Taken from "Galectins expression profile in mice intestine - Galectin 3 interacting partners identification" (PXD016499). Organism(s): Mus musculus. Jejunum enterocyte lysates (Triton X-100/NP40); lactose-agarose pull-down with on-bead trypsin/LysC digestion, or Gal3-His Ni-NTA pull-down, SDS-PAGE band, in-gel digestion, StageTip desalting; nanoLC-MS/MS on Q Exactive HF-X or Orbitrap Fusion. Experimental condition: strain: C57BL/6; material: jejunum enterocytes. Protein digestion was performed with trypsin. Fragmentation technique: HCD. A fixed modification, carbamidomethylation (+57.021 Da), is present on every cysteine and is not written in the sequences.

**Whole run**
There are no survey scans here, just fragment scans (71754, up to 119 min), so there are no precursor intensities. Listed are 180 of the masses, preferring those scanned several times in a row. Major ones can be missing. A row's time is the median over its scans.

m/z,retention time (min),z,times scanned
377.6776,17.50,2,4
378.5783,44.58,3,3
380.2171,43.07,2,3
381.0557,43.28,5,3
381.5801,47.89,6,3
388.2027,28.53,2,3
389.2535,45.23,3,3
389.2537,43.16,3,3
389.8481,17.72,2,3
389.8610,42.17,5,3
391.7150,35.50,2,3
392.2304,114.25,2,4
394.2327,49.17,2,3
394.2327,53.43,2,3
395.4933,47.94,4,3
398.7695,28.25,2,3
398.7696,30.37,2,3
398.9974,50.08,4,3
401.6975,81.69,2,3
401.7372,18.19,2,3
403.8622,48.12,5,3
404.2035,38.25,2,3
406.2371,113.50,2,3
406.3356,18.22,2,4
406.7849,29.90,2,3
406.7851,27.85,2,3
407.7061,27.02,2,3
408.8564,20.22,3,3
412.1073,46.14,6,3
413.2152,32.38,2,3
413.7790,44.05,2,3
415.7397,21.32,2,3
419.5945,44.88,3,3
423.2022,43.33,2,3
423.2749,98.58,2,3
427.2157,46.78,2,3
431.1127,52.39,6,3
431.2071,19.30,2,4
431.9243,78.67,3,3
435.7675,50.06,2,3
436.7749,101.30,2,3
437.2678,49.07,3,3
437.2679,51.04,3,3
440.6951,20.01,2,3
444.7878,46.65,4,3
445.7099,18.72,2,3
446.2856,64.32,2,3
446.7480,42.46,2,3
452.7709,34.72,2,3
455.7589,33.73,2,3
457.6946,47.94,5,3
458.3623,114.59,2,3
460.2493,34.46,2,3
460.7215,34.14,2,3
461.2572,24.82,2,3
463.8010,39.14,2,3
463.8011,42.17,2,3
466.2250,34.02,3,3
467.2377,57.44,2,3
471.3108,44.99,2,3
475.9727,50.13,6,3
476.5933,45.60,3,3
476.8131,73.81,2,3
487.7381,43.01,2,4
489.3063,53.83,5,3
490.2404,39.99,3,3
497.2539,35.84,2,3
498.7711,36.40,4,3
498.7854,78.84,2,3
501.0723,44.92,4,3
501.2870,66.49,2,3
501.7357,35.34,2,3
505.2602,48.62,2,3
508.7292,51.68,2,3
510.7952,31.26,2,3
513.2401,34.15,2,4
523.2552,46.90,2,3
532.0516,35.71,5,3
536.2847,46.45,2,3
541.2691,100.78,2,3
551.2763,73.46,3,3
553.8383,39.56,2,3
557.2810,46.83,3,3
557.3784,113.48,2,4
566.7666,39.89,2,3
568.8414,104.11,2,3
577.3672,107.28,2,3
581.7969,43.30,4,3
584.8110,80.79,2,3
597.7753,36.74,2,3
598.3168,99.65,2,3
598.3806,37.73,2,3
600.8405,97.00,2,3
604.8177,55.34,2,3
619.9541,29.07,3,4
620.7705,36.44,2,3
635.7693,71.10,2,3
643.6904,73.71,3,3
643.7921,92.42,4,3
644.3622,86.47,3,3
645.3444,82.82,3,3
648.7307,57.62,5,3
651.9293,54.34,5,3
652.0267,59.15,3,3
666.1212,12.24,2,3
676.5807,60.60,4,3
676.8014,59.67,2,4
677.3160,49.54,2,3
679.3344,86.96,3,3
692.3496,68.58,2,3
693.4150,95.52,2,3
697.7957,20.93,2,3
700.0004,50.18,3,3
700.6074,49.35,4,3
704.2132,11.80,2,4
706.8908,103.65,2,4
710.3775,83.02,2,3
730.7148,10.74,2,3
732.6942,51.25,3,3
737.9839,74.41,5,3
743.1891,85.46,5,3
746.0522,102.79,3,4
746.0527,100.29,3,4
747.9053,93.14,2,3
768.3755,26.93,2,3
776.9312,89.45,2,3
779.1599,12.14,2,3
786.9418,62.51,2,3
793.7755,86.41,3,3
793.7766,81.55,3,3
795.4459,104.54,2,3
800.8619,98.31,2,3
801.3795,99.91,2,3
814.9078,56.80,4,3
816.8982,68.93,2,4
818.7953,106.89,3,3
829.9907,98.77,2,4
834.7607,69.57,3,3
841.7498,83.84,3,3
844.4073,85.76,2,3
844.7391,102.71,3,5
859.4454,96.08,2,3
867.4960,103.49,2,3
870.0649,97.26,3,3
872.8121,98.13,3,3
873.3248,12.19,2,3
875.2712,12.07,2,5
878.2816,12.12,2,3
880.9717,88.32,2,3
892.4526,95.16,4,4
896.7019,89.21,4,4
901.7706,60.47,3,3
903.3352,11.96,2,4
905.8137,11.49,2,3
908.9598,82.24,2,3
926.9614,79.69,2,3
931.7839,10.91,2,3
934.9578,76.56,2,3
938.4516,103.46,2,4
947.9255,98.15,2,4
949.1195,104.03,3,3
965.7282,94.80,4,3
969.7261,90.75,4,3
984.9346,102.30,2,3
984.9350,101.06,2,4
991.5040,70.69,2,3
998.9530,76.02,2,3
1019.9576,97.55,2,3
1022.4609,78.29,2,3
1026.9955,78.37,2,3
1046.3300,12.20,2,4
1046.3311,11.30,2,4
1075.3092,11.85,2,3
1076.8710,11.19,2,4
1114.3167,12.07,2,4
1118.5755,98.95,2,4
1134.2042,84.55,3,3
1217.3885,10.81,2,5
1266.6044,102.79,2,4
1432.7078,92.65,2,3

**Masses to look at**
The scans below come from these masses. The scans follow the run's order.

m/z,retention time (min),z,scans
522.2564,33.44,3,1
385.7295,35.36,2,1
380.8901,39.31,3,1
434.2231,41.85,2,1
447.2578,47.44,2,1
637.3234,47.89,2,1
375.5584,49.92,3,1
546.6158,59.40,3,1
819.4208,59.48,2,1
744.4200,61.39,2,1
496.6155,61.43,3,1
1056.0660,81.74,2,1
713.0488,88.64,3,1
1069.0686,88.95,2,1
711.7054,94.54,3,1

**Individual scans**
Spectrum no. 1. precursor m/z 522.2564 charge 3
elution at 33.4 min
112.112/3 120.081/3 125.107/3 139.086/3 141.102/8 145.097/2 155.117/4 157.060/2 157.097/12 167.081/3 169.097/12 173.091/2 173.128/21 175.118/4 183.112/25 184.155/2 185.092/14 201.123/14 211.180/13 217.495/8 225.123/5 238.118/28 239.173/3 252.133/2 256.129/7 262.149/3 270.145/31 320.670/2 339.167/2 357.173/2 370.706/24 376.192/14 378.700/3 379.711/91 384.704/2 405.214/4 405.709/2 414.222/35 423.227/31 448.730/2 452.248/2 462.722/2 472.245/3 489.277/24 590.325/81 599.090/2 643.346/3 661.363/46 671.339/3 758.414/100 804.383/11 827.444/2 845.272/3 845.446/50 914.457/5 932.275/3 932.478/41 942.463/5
Assignments: no ion series assigned
Call: no confident match

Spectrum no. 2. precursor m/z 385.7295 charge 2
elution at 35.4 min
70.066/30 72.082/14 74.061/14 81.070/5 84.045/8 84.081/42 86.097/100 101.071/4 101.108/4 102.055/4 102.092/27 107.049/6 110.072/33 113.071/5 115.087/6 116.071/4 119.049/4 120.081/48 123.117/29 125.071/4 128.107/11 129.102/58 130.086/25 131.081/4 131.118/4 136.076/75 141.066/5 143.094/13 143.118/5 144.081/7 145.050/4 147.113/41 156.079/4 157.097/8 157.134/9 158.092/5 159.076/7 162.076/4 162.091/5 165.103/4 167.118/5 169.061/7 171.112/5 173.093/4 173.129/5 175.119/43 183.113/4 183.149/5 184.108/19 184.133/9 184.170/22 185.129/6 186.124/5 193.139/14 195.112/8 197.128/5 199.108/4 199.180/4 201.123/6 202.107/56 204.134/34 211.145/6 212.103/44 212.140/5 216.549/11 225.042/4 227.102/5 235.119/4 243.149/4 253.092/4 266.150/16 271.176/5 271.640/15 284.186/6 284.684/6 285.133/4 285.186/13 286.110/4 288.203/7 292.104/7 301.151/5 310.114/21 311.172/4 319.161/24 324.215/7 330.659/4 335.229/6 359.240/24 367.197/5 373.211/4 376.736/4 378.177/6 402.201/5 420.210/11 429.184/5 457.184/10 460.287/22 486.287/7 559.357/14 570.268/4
Assignments: 70.07 a(1) | 72.08 imm(V) | 74.06 imm(T) | 86.10 imm(L/I) | 158.09 y(1)-NH3 | 175.12 y(1) | 184.11 a(2) | 212.10 b(2) | 271.18 y(2)-NH3 | 288.20 y(2) | 311.17 b(3) | 359.24 y(3) | 460.29 y(4) | 559.36 y(5)
Call: [Delta:H(2)C(2)]-ANVTAIR
Certainty: 0.85

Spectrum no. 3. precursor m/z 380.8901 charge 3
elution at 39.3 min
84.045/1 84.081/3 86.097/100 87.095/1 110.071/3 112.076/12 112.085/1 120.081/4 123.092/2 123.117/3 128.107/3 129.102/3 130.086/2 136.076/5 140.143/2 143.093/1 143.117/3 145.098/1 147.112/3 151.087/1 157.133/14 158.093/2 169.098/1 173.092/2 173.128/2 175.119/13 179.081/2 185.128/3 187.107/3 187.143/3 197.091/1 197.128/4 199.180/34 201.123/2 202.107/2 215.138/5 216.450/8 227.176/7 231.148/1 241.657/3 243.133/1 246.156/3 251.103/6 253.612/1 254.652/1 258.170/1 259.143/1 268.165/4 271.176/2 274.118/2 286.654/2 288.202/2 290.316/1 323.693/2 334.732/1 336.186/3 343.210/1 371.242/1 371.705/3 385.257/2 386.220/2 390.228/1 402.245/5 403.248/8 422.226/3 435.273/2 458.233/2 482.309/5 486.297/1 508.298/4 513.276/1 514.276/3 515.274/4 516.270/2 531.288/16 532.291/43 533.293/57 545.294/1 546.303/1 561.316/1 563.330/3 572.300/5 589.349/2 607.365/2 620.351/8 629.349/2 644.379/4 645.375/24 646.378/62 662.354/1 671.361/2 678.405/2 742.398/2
Assignments: 86.10 imm(L/I) | 110.07 imm(H) | 157.13 a(2) | 158.09 y(1)-NH3 | 175.12 y(1) | 185.13 b(2) | 254.65 y(4)-CH4SO²⁺ | 271.18 y(2)-NH3 | 286.65 y(4)²⁺ | 288.20 y(2) | 336.19 y(5)²⁺ | 371.24 y(3)-CH4SO | 371.71 y(6)²⁺ | 390.23 y(7)-CH4SO²⁺ | 422.23 y(7)²⁺ | 508.30 y(4)-CH4SO | 572.30 y(4) | 607.37 y(5)-CH4SO | 671.36 y(5) | 678.41 y(6)-CH4SO | 742.40 y(6)
Call: AILTAVHM[Oxidation]IR
Certainty: 0.99

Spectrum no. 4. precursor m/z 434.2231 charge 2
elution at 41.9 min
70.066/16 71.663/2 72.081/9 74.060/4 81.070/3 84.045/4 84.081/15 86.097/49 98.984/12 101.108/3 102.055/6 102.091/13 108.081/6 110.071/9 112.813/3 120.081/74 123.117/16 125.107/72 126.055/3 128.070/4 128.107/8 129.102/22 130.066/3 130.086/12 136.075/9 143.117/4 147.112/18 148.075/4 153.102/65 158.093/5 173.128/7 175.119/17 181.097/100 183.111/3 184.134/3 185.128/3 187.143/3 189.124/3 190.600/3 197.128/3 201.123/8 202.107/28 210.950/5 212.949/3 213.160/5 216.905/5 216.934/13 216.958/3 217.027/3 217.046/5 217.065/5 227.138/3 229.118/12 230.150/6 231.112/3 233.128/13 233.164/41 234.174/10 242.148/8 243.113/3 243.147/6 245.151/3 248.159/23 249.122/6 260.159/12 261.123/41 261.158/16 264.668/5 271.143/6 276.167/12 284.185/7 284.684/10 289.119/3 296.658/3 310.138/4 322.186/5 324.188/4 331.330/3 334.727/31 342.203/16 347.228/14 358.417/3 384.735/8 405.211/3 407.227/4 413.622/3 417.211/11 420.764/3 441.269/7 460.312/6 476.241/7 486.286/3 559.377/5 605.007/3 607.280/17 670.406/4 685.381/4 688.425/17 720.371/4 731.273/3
Assignments: 74.06 imm(T) | 84.05 imm(E-H2O) | 86.10 imm(L/I) | 102.06 imm(E) | 120.08 imm(F) | 158.09 y(1)-NH3 | 175.12 y(1) | 233.16 a(2) | 243.15 b(2)-H2O | 261.16 b(2) | 276.17 y(2) | 405.21 y(3) | 476.24 y(4) | 607.28 y(5) | 720.37 y(6)
Call: FLMAETR
Certainty: 0.99

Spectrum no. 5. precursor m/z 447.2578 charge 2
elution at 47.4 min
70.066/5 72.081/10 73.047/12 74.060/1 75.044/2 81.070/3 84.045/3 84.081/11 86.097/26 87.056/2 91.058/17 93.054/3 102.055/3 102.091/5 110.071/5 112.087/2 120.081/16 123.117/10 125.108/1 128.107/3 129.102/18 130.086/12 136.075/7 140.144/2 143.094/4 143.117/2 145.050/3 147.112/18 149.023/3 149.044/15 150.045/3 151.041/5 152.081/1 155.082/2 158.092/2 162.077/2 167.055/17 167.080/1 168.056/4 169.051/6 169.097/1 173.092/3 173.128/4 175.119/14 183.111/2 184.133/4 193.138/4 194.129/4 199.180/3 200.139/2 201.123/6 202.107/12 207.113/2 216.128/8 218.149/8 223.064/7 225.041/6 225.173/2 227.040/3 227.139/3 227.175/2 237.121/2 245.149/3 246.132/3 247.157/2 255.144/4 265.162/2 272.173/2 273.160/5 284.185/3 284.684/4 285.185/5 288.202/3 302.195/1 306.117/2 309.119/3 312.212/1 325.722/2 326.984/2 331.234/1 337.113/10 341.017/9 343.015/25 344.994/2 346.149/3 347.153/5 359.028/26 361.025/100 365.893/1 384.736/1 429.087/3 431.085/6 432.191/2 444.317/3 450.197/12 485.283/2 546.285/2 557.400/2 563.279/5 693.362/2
Assignments: 70.07 imm(P) | 72.08 imm(V) | 84.05 b(1) | 84.08 imm(K-NH3) | 86.10 imm(L/I) | 129.10 y(1)-H2O | 130.09 y(1)-NH3 | 147.11 y(1) | 183.11 b(2) | 200.14 y(2)-H2O | 201.12 y(2)-NH3 | 218.15 y(2) | 331.23 y(3) | 563.28 b(6)
Call: [Delta:H(2)C(2)]-GVDPAPLAK
Certainty: 0.40

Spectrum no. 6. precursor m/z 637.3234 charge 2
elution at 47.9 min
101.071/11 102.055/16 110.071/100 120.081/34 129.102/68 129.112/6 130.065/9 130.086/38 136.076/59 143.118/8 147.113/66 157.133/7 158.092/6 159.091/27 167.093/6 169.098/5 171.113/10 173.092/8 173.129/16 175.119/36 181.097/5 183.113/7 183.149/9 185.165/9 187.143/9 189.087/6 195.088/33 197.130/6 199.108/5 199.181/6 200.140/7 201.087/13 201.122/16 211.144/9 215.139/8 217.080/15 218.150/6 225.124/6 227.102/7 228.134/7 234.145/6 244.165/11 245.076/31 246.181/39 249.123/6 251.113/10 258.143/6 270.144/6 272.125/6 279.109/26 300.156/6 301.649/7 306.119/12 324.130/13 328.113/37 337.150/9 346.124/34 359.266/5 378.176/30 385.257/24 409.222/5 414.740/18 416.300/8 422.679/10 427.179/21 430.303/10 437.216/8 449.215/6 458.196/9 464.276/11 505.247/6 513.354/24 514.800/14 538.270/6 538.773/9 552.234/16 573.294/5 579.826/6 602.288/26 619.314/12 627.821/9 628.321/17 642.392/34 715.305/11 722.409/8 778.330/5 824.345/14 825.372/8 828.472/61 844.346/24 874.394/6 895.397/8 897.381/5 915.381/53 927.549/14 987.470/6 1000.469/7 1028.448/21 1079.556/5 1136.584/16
Assignments: 102.06 imm(E) | 110.07 imm(H) | 129.10 y(1)-H2O | 130.09 y(1)-NH3 | 136.08 imm(Y) | 147.11 y(1) | 167.09 a(2) | 195.09 b(2) | 246.18 y(2) | 300.16 int GEI | 306.12 b(3)-H2O | 324.13 b(3) | 359.27 y(3) | 409.22 a(4) | 422.68 b(7)²⁺ | 430.30 y(4) | 437.22 b(4) | 458.20 b(8)²⁺ | 552.23 b(5) | 628.32 parent-H2O²⁺ | 715.31 b(6) | 722.41 y(6) | 844.35 b(7) | 897.38 b(8)-H2O | 915.38 b(8) | 1079.56 y(9) | 1136.58 y(10)
Call: HGEIDYEAIVK
Certainty: 0.99
Probable co-eluting peptide: DETVWEKPLR (2+, m/z 636.83): 175.12 y(1) | 245.08 b(2) | 346.12 b(3) | 385.26 y(3) | 513.35 y(4) | 642.39 y(5) | 828.47 y(6)

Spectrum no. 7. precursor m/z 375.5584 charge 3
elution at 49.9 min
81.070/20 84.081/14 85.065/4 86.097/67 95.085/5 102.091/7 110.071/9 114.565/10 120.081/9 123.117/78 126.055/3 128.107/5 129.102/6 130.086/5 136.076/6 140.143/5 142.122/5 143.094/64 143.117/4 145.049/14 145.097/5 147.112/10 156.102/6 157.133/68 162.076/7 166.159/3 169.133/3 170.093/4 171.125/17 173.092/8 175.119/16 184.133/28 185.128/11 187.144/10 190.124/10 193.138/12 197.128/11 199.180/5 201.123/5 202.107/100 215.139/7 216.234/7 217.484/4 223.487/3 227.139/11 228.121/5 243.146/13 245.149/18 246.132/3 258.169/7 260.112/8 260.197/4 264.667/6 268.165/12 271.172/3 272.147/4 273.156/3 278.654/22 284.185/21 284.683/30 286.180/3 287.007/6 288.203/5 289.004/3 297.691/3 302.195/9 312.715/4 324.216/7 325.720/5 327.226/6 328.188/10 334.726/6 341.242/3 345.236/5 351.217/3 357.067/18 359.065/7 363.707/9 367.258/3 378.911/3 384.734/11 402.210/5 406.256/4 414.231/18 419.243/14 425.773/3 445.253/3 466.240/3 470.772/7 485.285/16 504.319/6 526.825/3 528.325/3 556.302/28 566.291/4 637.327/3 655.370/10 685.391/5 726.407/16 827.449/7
Compared with scan 3, this peptide measures about 16.00 Da lighter. The peaks in common include that scan's b(2), y(1) and y(2). Shifted by that mass, divided by the ion's charge: scan 3's y(4) to 556.30, y(4)²⁺ to 278.65, y(5) to 655.37, y(5)²⁺ to 328.19, y(6) to 726.41.
Assignments: 86.10 imm(L/I) | 110.07 imm(H) | 157.13 a(2) | 175.12 y(1) | 185.13 b(2) | 271.17 y(2)-NH3 | 278.65 y(4)²⁺ | 288.20 y(2) | 328.19 y(5)²⁺ | 363.71 y(6)²⁺ | 414.23 y(7)²⁺ | 419.24 y(3) | 470.77 y(8)²⁺ | 556.30 y(4) | 655.37 y(5) | 726.41 y(6) | 827.45 y(7)
Call: AILTAVHMIR
Certainty: 0.99

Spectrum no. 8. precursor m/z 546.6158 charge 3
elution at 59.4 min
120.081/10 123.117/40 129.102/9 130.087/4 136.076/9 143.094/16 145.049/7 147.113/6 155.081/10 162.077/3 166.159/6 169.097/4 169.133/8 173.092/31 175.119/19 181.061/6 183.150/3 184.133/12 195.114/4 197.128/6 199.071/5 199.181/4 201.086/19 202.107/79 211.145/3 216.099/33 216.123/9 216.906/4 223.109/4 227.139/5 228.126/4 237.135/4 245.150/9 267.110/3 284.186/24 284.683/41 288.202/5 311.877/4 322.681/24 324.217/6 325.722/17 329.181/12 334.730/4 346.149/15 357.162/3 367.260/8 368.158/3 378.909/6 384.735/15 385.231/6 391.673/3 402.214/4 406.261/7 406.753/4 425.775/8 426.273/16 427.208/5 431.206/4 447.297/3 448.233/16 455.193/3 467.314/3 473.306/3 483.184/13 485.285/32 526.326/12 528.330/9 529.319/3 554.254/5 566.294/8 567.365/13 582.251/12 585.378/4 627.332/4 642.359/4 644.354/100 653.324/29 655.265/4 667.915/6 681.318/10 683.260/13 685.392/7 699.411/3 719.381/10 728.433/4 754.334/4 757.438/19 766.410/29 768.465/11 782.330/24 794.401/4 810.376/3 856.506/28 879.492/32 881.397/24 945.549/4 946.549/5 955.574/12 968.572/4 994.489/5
Assignments: 173.09 a(2) | 175.12 y(1) | 201.09 b(2) | 288.20 y(2) | 322.68 y(5)²⁺ | 368.16 int TEH | 391.67 b(7)²⁺ | 431.21 y(3)-NH3 | 448.23 y(3) | 483.18 int DTEH | 627.33 y(5)-NH3 | 644.35 y(5) | 655.27 a(6) | 683.26 b(6) | 719.38 y(12)²⁺ | 754.33 a(7) | 757.44 y(6) | 782.33 b(7) | 856.51 y(7) | 881.40 b(8) | 955.57 y(8) | 994.49 b(9)
Call: AEDTEHVVIPVCLR
Certainty: 0.99

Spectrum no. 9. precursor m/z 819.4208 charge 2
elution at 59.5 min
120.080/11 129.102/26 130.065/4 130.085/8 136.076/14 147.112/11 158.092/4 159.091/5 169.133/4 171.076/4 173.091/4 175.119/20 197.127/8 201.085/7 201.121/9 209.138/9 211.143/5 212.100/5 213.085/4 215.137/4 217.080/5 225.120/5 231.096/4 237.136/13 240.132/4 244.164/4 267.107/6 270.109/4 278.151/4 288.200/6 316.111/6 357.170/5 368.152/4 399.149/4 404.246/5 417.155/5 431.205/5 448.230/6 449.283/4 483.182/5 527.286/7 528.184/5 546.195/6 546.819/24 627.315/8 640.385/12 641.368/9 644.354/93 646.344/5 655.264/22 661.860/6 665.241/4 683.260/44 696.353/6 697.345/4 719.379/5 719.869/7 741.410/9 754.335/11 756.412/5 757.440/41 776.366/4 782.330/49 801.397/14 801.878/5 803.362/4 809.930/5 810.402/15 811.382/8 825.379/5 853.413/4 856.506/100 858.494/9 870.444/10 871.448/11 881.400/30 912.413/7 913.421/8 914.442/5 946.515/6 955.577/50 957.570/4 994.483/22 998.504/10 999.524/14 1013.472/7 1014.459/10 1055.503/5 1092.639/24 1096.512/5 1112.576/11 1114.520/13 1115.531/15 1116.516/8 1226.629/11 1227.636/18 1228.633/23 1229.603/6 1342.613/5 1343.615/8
Same neutral mass as scan 8, in a different charge state and at about the same time. The peaks in common include scan 8's y(1), y(2), y(3), y(5), y(6), y(7), y(8) and y(12)²⁺.
Assignments: 158.09 y(1)-NH3 | 169.13 int PV-CO | 173.09 a(2) | 175.12 y(1) | 197.13 int PV | 201.09 b(2) | 209.14 int HV-CO | 211.14 int IP | 213.09 int TE-H2O | 217.08 int DT | 231.10 int TE | 237.14 int HV | 267.11 int EH | 288.20 y(2) | 316.11 b(3) | 399.15 b(4)-H2O | 417.16 b(4) | 431.21 y(3)-NH3 | 448.23 y(3) | 449.28 int HVVI | 483.18 int DTEH | 528.18 b(5)-H2O | 546.20 b(5) | 546.82 y(9)²⁺ | 644.35 y(5) | 655.26 a(6) | 661.86 y(11)²⁺ | 665.24 b(6)-H2O | 683.26 b(6) | 719.38 y(12)²⁺ | 754.34 a(7) | 757.44 y(6) | 782.33 b(7) | 810.40 parent-H2O²⁺ | 856.51 y(7) | 881.40 b(8) | 955.58 y(8) | 994.48 b(9) | 1092.64 y(9)
Call: AEDTEHVVIPVCLR
Certainty: 0.99

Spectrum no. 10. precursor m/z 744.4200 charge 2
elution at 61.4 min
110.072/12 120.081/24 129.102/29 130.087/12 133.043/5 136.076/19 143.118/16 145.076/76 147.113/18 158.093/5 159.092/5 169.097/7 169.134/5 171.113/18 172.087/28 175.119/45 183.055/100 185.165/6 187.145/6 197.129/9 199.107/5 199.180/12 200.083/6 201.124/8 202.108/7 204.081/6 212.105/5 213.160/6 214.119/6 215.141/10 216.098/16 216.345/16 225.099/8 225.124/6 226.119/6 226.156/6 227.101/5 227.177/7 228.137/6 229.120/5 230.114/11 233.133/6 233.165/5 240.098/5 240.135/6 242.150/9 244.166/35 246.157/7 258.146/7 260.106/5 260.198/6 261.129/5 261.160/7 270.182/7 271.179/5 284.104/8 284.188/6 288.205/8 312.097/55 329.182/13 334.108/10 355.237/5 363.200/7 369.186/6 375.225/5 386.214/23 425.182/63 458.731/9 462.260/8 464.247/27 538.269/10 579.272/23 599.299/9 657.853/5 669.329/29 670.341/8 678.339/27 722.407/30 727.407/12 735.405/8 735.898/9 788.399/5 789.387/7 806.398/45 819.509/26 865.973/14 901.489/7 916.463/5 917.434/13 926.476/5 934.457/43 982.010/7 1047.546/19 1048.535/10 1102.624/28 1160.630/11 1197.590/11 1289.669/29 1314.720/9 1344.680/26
Assignments: 120.08 imm(F) | 158.09 y(1)-NH3 | 175.12 y(1) | 212.11 b(2)-H2O | 230.11 b(2) | 271.18 y(2)-NH3 | 288.21 y(2) | 369.19 b(3)-NH3 | 386.21 b(3) | 669.33 b(6) | 819.51 y(7) | 1102.62 y(10)
Call: TQRPADVIFATIR
Certainty: 0.90

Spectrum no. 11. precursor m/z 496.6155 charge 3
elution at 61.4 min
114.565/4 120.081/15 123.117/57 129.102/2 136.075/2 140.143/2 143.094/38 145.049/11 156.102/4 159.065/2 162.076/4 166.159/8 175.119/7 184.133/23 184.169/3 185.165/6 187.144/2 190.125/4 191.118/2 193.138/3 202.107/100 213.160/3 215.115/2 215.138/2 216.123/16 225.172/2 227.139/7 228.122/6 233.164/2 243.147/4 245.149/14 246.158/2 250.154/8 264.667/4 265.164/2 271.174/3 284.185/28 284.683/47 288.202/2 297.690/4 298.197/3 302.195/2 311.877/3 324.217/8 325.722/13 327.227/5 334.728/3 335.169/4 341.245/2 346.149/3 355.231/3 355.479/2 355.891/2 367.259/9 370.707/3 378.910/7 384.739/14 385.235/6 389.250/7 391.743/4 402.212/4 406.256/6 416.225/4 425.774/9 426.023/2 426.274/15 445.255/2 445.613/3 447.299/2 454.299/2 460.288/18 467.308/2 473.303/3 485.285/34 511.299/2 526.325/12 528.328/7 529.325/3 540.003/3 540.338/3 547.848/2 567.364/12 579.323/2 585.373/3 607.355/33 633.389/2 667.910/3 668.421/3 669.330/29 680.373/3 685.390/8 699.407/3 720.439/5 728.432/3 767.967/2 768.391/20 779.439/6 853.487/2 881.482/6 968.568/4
The same neutral mass as scan 10, in a different charge state and at about the same time. Recurring here: scan 10's b(6), y(1) and y(2).
Assignments: 120.08 imm(F) | 175.12 y(1) | 271.17 y(2)-NH3 | 288.20 y(2) | 335.17 b(6)²⁺ | 389.25 y(3) | 460.29 y(4) | 607.36 y(5) | 669.33 b(6) | 720.44 y(6) | 853.49 a(8) | 881.48 b(8)
Call: TQRPADVIFATIR
Certainty: 0.99

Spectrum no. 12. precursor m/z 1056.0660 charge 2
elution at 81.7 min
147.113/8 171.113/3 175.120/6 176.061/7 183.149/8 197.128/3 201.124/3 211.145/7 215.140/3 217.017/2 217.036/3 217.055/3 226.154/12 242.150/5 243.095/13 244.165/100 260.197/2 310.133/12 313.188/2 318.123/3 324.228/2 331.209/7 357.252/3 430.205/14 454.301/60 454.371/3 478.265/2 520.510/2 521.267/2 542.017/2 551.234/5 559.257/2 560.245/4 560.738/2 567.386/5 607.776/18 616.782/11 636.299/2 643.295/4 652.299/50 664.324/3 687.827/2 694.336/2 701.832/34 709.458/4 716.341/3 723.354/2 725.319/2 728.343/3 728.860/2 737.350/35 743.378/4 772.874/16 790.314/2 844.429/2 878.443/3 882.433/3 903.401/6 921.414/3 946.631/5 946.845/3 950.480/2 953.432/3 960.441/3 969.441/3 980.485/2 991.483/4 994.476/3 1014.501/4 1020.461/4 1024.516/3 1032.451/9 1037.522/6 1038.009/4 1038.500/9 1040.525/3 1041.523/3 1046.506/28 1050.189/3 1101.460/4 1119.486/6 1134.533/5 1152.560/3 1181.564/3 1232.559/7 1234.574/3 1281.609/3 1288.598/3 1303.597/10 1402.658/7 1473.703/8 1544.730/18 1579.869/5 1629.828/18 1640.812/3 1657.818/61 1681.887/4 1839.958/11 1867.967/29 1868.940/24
Assignments: 147.11 y(1) | 171.11 int AV | 183.15 int IP-CO | 201.12 int SI | 211.15 int IP | 226.15 y(2)-H2O | 242.15 int AVA | 244.17 y(2) | 313.19 int AVAA | 324.23 int IPI | 357.25 y(3) | 430.21 b(4) | 454.30 y(4) | 551.23 b(10)-H2O²⁺ | 559.26 b(5) | 560.25 b(10)²⁺ | 567.39 y(5) | 607.78 b(11)-H2O²⁺ | 616.78 b(11)²⁺ | 643.30 b(12)-H2O²⁺ | 652.30 b(12)²⁺ | 701.83 b(13)²⁺ | 709.46 y(7) | 728.34 b(14)-H2O²⁺ | 737.35 b(14)²⁺ | 772.87 b(15)²⁺ | 790.31 b(7) | 903.40 b(8) | 1032.45 b(9) | 1101.46 b(10)-H2O | 1119.49 b(10) | 1232.56 b(11) | 1303.60 b(12) | 1402.66 b(13) | 1473.70 b(14) | 1544.73 b(15) | 1629.83 a(16) | 1640.81 b(16)-NH3 | 1657.82 b(16) | 1681.89 y(16) | 1839.96 a(18) | 1867.97 b(18)
Call: RGTDECAIESIAVAAIPIPK
Certainty: 0.99

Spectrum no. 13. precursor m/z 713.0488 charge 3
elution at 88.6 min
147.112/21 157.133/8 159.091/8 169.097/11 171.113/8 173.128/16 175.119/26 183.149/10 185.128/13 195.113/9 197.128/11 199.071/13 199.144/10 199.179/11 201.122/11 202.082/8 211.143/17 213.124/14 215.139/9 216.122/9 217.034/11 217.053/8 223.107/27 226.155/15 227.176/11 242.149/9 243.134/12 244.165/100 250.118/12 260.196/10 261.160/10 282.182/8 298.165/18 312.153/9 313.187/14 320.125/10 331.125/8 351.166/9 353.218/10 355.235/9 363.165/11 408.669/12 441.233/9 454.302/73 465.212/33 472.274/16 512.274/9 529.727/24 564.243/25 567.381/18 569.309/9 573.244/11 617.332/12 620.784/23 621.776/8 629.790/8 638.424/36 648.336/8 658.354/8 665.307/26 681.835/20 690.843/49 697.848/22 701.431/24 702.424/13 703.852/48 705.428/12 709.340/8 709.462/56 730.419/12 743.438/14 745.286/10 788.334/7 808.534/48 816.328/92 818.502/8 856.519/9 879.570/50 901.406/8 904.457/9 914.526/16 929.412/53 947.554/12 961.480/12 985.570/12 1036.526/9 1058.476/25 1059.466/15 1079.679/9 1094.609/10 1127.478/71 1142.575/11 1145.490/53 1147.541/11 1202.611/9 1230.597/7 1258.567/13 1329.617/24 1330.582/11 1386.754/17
Assignments: 147.11 y(1) | 157.13 int AI-CO | 171.11 int AV | 173.13 int SI-CO | 183.15 int IP-CO | 185.13 int AI | 201.12 int SI | 211.14 int IP | 215.14 int IE-CO | 226.16 y(2)-H2O | 242.15 int AVA | 243.13 int IE | 244.17 y(2) | 282.18 int AIP | 313.19 int AVAA | 353.22 int AAIP | 355.24 y(7)²⁺ | 408.67 b(7)²⁺ | 454.30 y(4) | 465.21 b(8)²⁺ | 529.73 b(9)²⁺ | 564.24 b(10)-H2O²⁺ | 567.38 y(5) | 573.24 b(10)²⁺ | 620.78 b(11)-H2O²⁺ | 629.79 b(11)²⁺ | 638.42 y(6) | 665.31 b(12)²⁺ | 709.46 y(7) | 745.29 b(6) | 788.33 a(7) | 808.53 y(8) | 816.33 b(7) | 879.57 y(9) | 929.41 b(8) | 1079.68 y(11) | 1127.48 b(10)-H2O | 1145.49 b(10) | 1258.57 b(11) | 1329.62 b(12)
Call: [Delta:H(2)C(2)]-RGTDECAIESIAVAAIPIPK
Certainty: 0.30

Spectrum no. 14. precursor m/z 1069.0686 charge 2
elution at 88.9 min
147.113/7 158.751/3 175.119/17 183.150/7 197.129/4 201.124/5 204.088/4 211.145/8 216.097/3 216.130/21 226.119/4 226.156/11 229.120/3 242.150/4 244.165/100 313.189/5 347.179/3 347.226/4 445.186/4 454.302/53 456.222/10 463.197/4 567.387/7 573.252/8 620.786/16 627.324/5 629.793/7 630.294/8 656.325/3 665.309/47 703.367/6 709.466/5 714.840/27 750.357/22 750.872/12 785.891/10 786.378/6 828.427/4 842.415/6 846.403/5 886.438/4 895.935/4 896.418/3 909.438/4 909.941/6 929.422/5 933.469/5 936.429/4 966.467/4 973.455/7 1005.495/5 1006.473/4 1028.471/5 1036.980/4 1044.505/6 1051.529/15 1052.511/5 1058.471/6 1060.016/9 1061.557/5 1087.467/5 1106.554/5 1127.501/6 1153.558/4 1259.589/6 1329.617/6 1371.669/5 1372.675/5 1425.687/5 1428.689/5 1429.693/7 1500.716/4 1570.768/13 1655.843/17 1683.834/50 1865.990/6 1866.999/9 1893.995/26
Assignments: 147.11 y(1) | 183.15 int IP-CO | 201.12 int SI | 211.15 int IP | 226.16 y(2)-H2O | 242.15 int AVA | 244.17 y(2) | 313.19 int AVAA | 454.30 y(4) | 456.22 b(4) | 567.39 y(5) | 573.25 b(10)²⁺ | 620.79 b(11)-H2O²⁺ | 629.79 b(11)²⁺ | 630.29 b(11)²⁺ M+1 | 665.31 b(12)²⁺ | 709.47 y(7) | 714.84 b(13)²⁺ | 750.36 b(14)²⁺ | 785.89 b(15)²⁺ | 842.42 b(16)²⁺ | 929.42 b(8) | 1058.47 b(9) | 1127.50 b(10)-H2O | 1329.62 b(12) | 1428.69 b(13) | 1429.69 b(13) M+1 | 1570.77 b(15) | 1655.84 a(16) | 1683.83 b(16) | 1865.99 a(18) | 1867.00 a(18) M+1 | 1894.00 b(18)
Call: [Delta:H(2)C(2)]-RGTDECAIESIAVAAIPIPK
Certainty: 0.30

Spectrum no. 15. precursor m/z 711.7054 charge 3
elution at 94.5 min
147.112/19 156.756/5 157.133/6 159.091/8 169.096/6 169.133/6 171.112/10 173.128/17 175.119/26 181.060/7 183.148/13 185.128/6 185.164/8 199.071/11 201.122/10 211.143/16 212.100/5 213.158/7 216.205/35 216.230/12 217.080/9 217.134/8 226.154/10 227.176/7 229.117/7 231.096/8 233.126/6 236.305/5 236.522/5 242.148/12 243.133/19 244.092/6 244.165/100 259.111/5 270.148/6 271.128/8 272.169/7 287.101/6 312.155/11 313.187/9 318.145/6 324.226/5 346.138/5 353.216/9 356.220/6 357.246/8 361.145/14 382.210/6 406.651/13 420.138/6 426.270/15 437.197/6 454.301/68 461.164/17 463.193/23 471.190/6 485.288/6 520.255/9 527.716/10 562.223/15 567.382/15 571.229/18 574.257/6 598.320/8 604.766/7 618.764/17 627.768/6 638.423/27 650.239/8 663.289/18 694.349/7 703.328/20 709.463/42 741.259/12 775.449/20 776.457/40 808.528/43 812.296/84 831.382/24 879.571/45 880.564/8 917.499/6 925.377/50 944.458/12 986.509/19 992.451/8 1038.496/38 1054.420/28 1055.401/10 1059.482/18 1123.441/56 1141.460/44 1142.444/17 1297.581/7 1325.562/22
Compared with scan 12, the neutral mass is about 21.98 Da heavier. The peaks in common include scan 12's y(1), y(2), y(3), y(4), y(5) and y(7). Moved by the same mass, divided by the ion's charge: scan 12's b(7) to 812.30, b(8) to 925.38, b(9) to 1054.42, b(10) to 1141.46, b(10)²⁺ to 571.23.
Assignments: 147.11 y(1) | 157.13 int AI-CO | 171.11 int AV | 173.13 int SI-CO | 183.15 int IP-CO | 185.13 int AI | 199.07 int ES-H2O | 201.12 int SI | 211.14 int IP | 217.08 int ES | 226.15 y(2)-H2O | 242.15 int AVA | 243.13 int IE | 244.17 y(2) | 313.19 int AVAA | 324.23 int IPI | 353.22 int AAIP | 357.25 y(3) | 406.65 b(7)²⁺ | 454.30 y(4) | 463.19 b(8)²⁺ | 527.72 b(9)²⁺ | 562.22 b(10)-H2O²⁺ | 567.38 y(5) | 571.23 b(10)²⁺ | 618.76 b(11)-H2O²⁺ | 627.77 b(11)²⁺ | 638.42 y(6) | 663.29 b(12)²⁺ | 709.46 y(7) | 741.26 b(6) | 808.53 y(8) | 812.30 b(7) | 879.57 y(9) | 925.38 b(8) | 1054.42 b(9) | 1123.44 b(10)-H2O | 1141.46 b(10) | 1297.58 a(12) | 1325.56 b(12)
Call: RGTDECAIESIAVAAIPIPK with a sodium ion in place of a proton (+21.982 Da) (unlocalised)
Certainty: 0.90

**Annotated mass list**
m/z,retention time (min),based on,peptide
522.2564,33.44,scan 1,unlabelled
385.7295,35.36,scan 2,[Delta:H(2)C(2)]-ANVTAIR
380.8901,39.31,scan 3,AILTAVHM[Oxidation]IR
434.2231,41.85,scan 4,FLMAETR
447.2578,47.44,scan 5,[Delta:H(2)C(2)]-GVDPAPLAK (only a guess)
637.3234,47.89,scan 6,HGEIDYEAIVK
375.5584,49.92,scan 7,AILTAVHMIR
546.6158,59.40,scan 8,AEDTEHVVIPVCLR
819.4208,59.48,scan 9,AEDTEHVVIPVCLR
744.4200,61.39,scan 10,TQRPADVIFATIR
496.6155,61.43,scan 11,TQRPADVIFATIR
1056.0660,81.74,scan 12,RGTDECAIESIAVAAIPIPK
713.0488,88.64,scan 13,[Delta:H(2)C(2)]-RGTDECAIESIAVAAIPIPK (only a guess)
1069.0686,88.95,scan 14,[Delta:H(2)C(2)]-RGTDECAIESIAVAAIPIPK (only a guess)
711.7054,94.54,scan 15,RGTDECAIESIAVAAIPIPK + a sodium ion in place of a proton (+21.982 Da) (site open)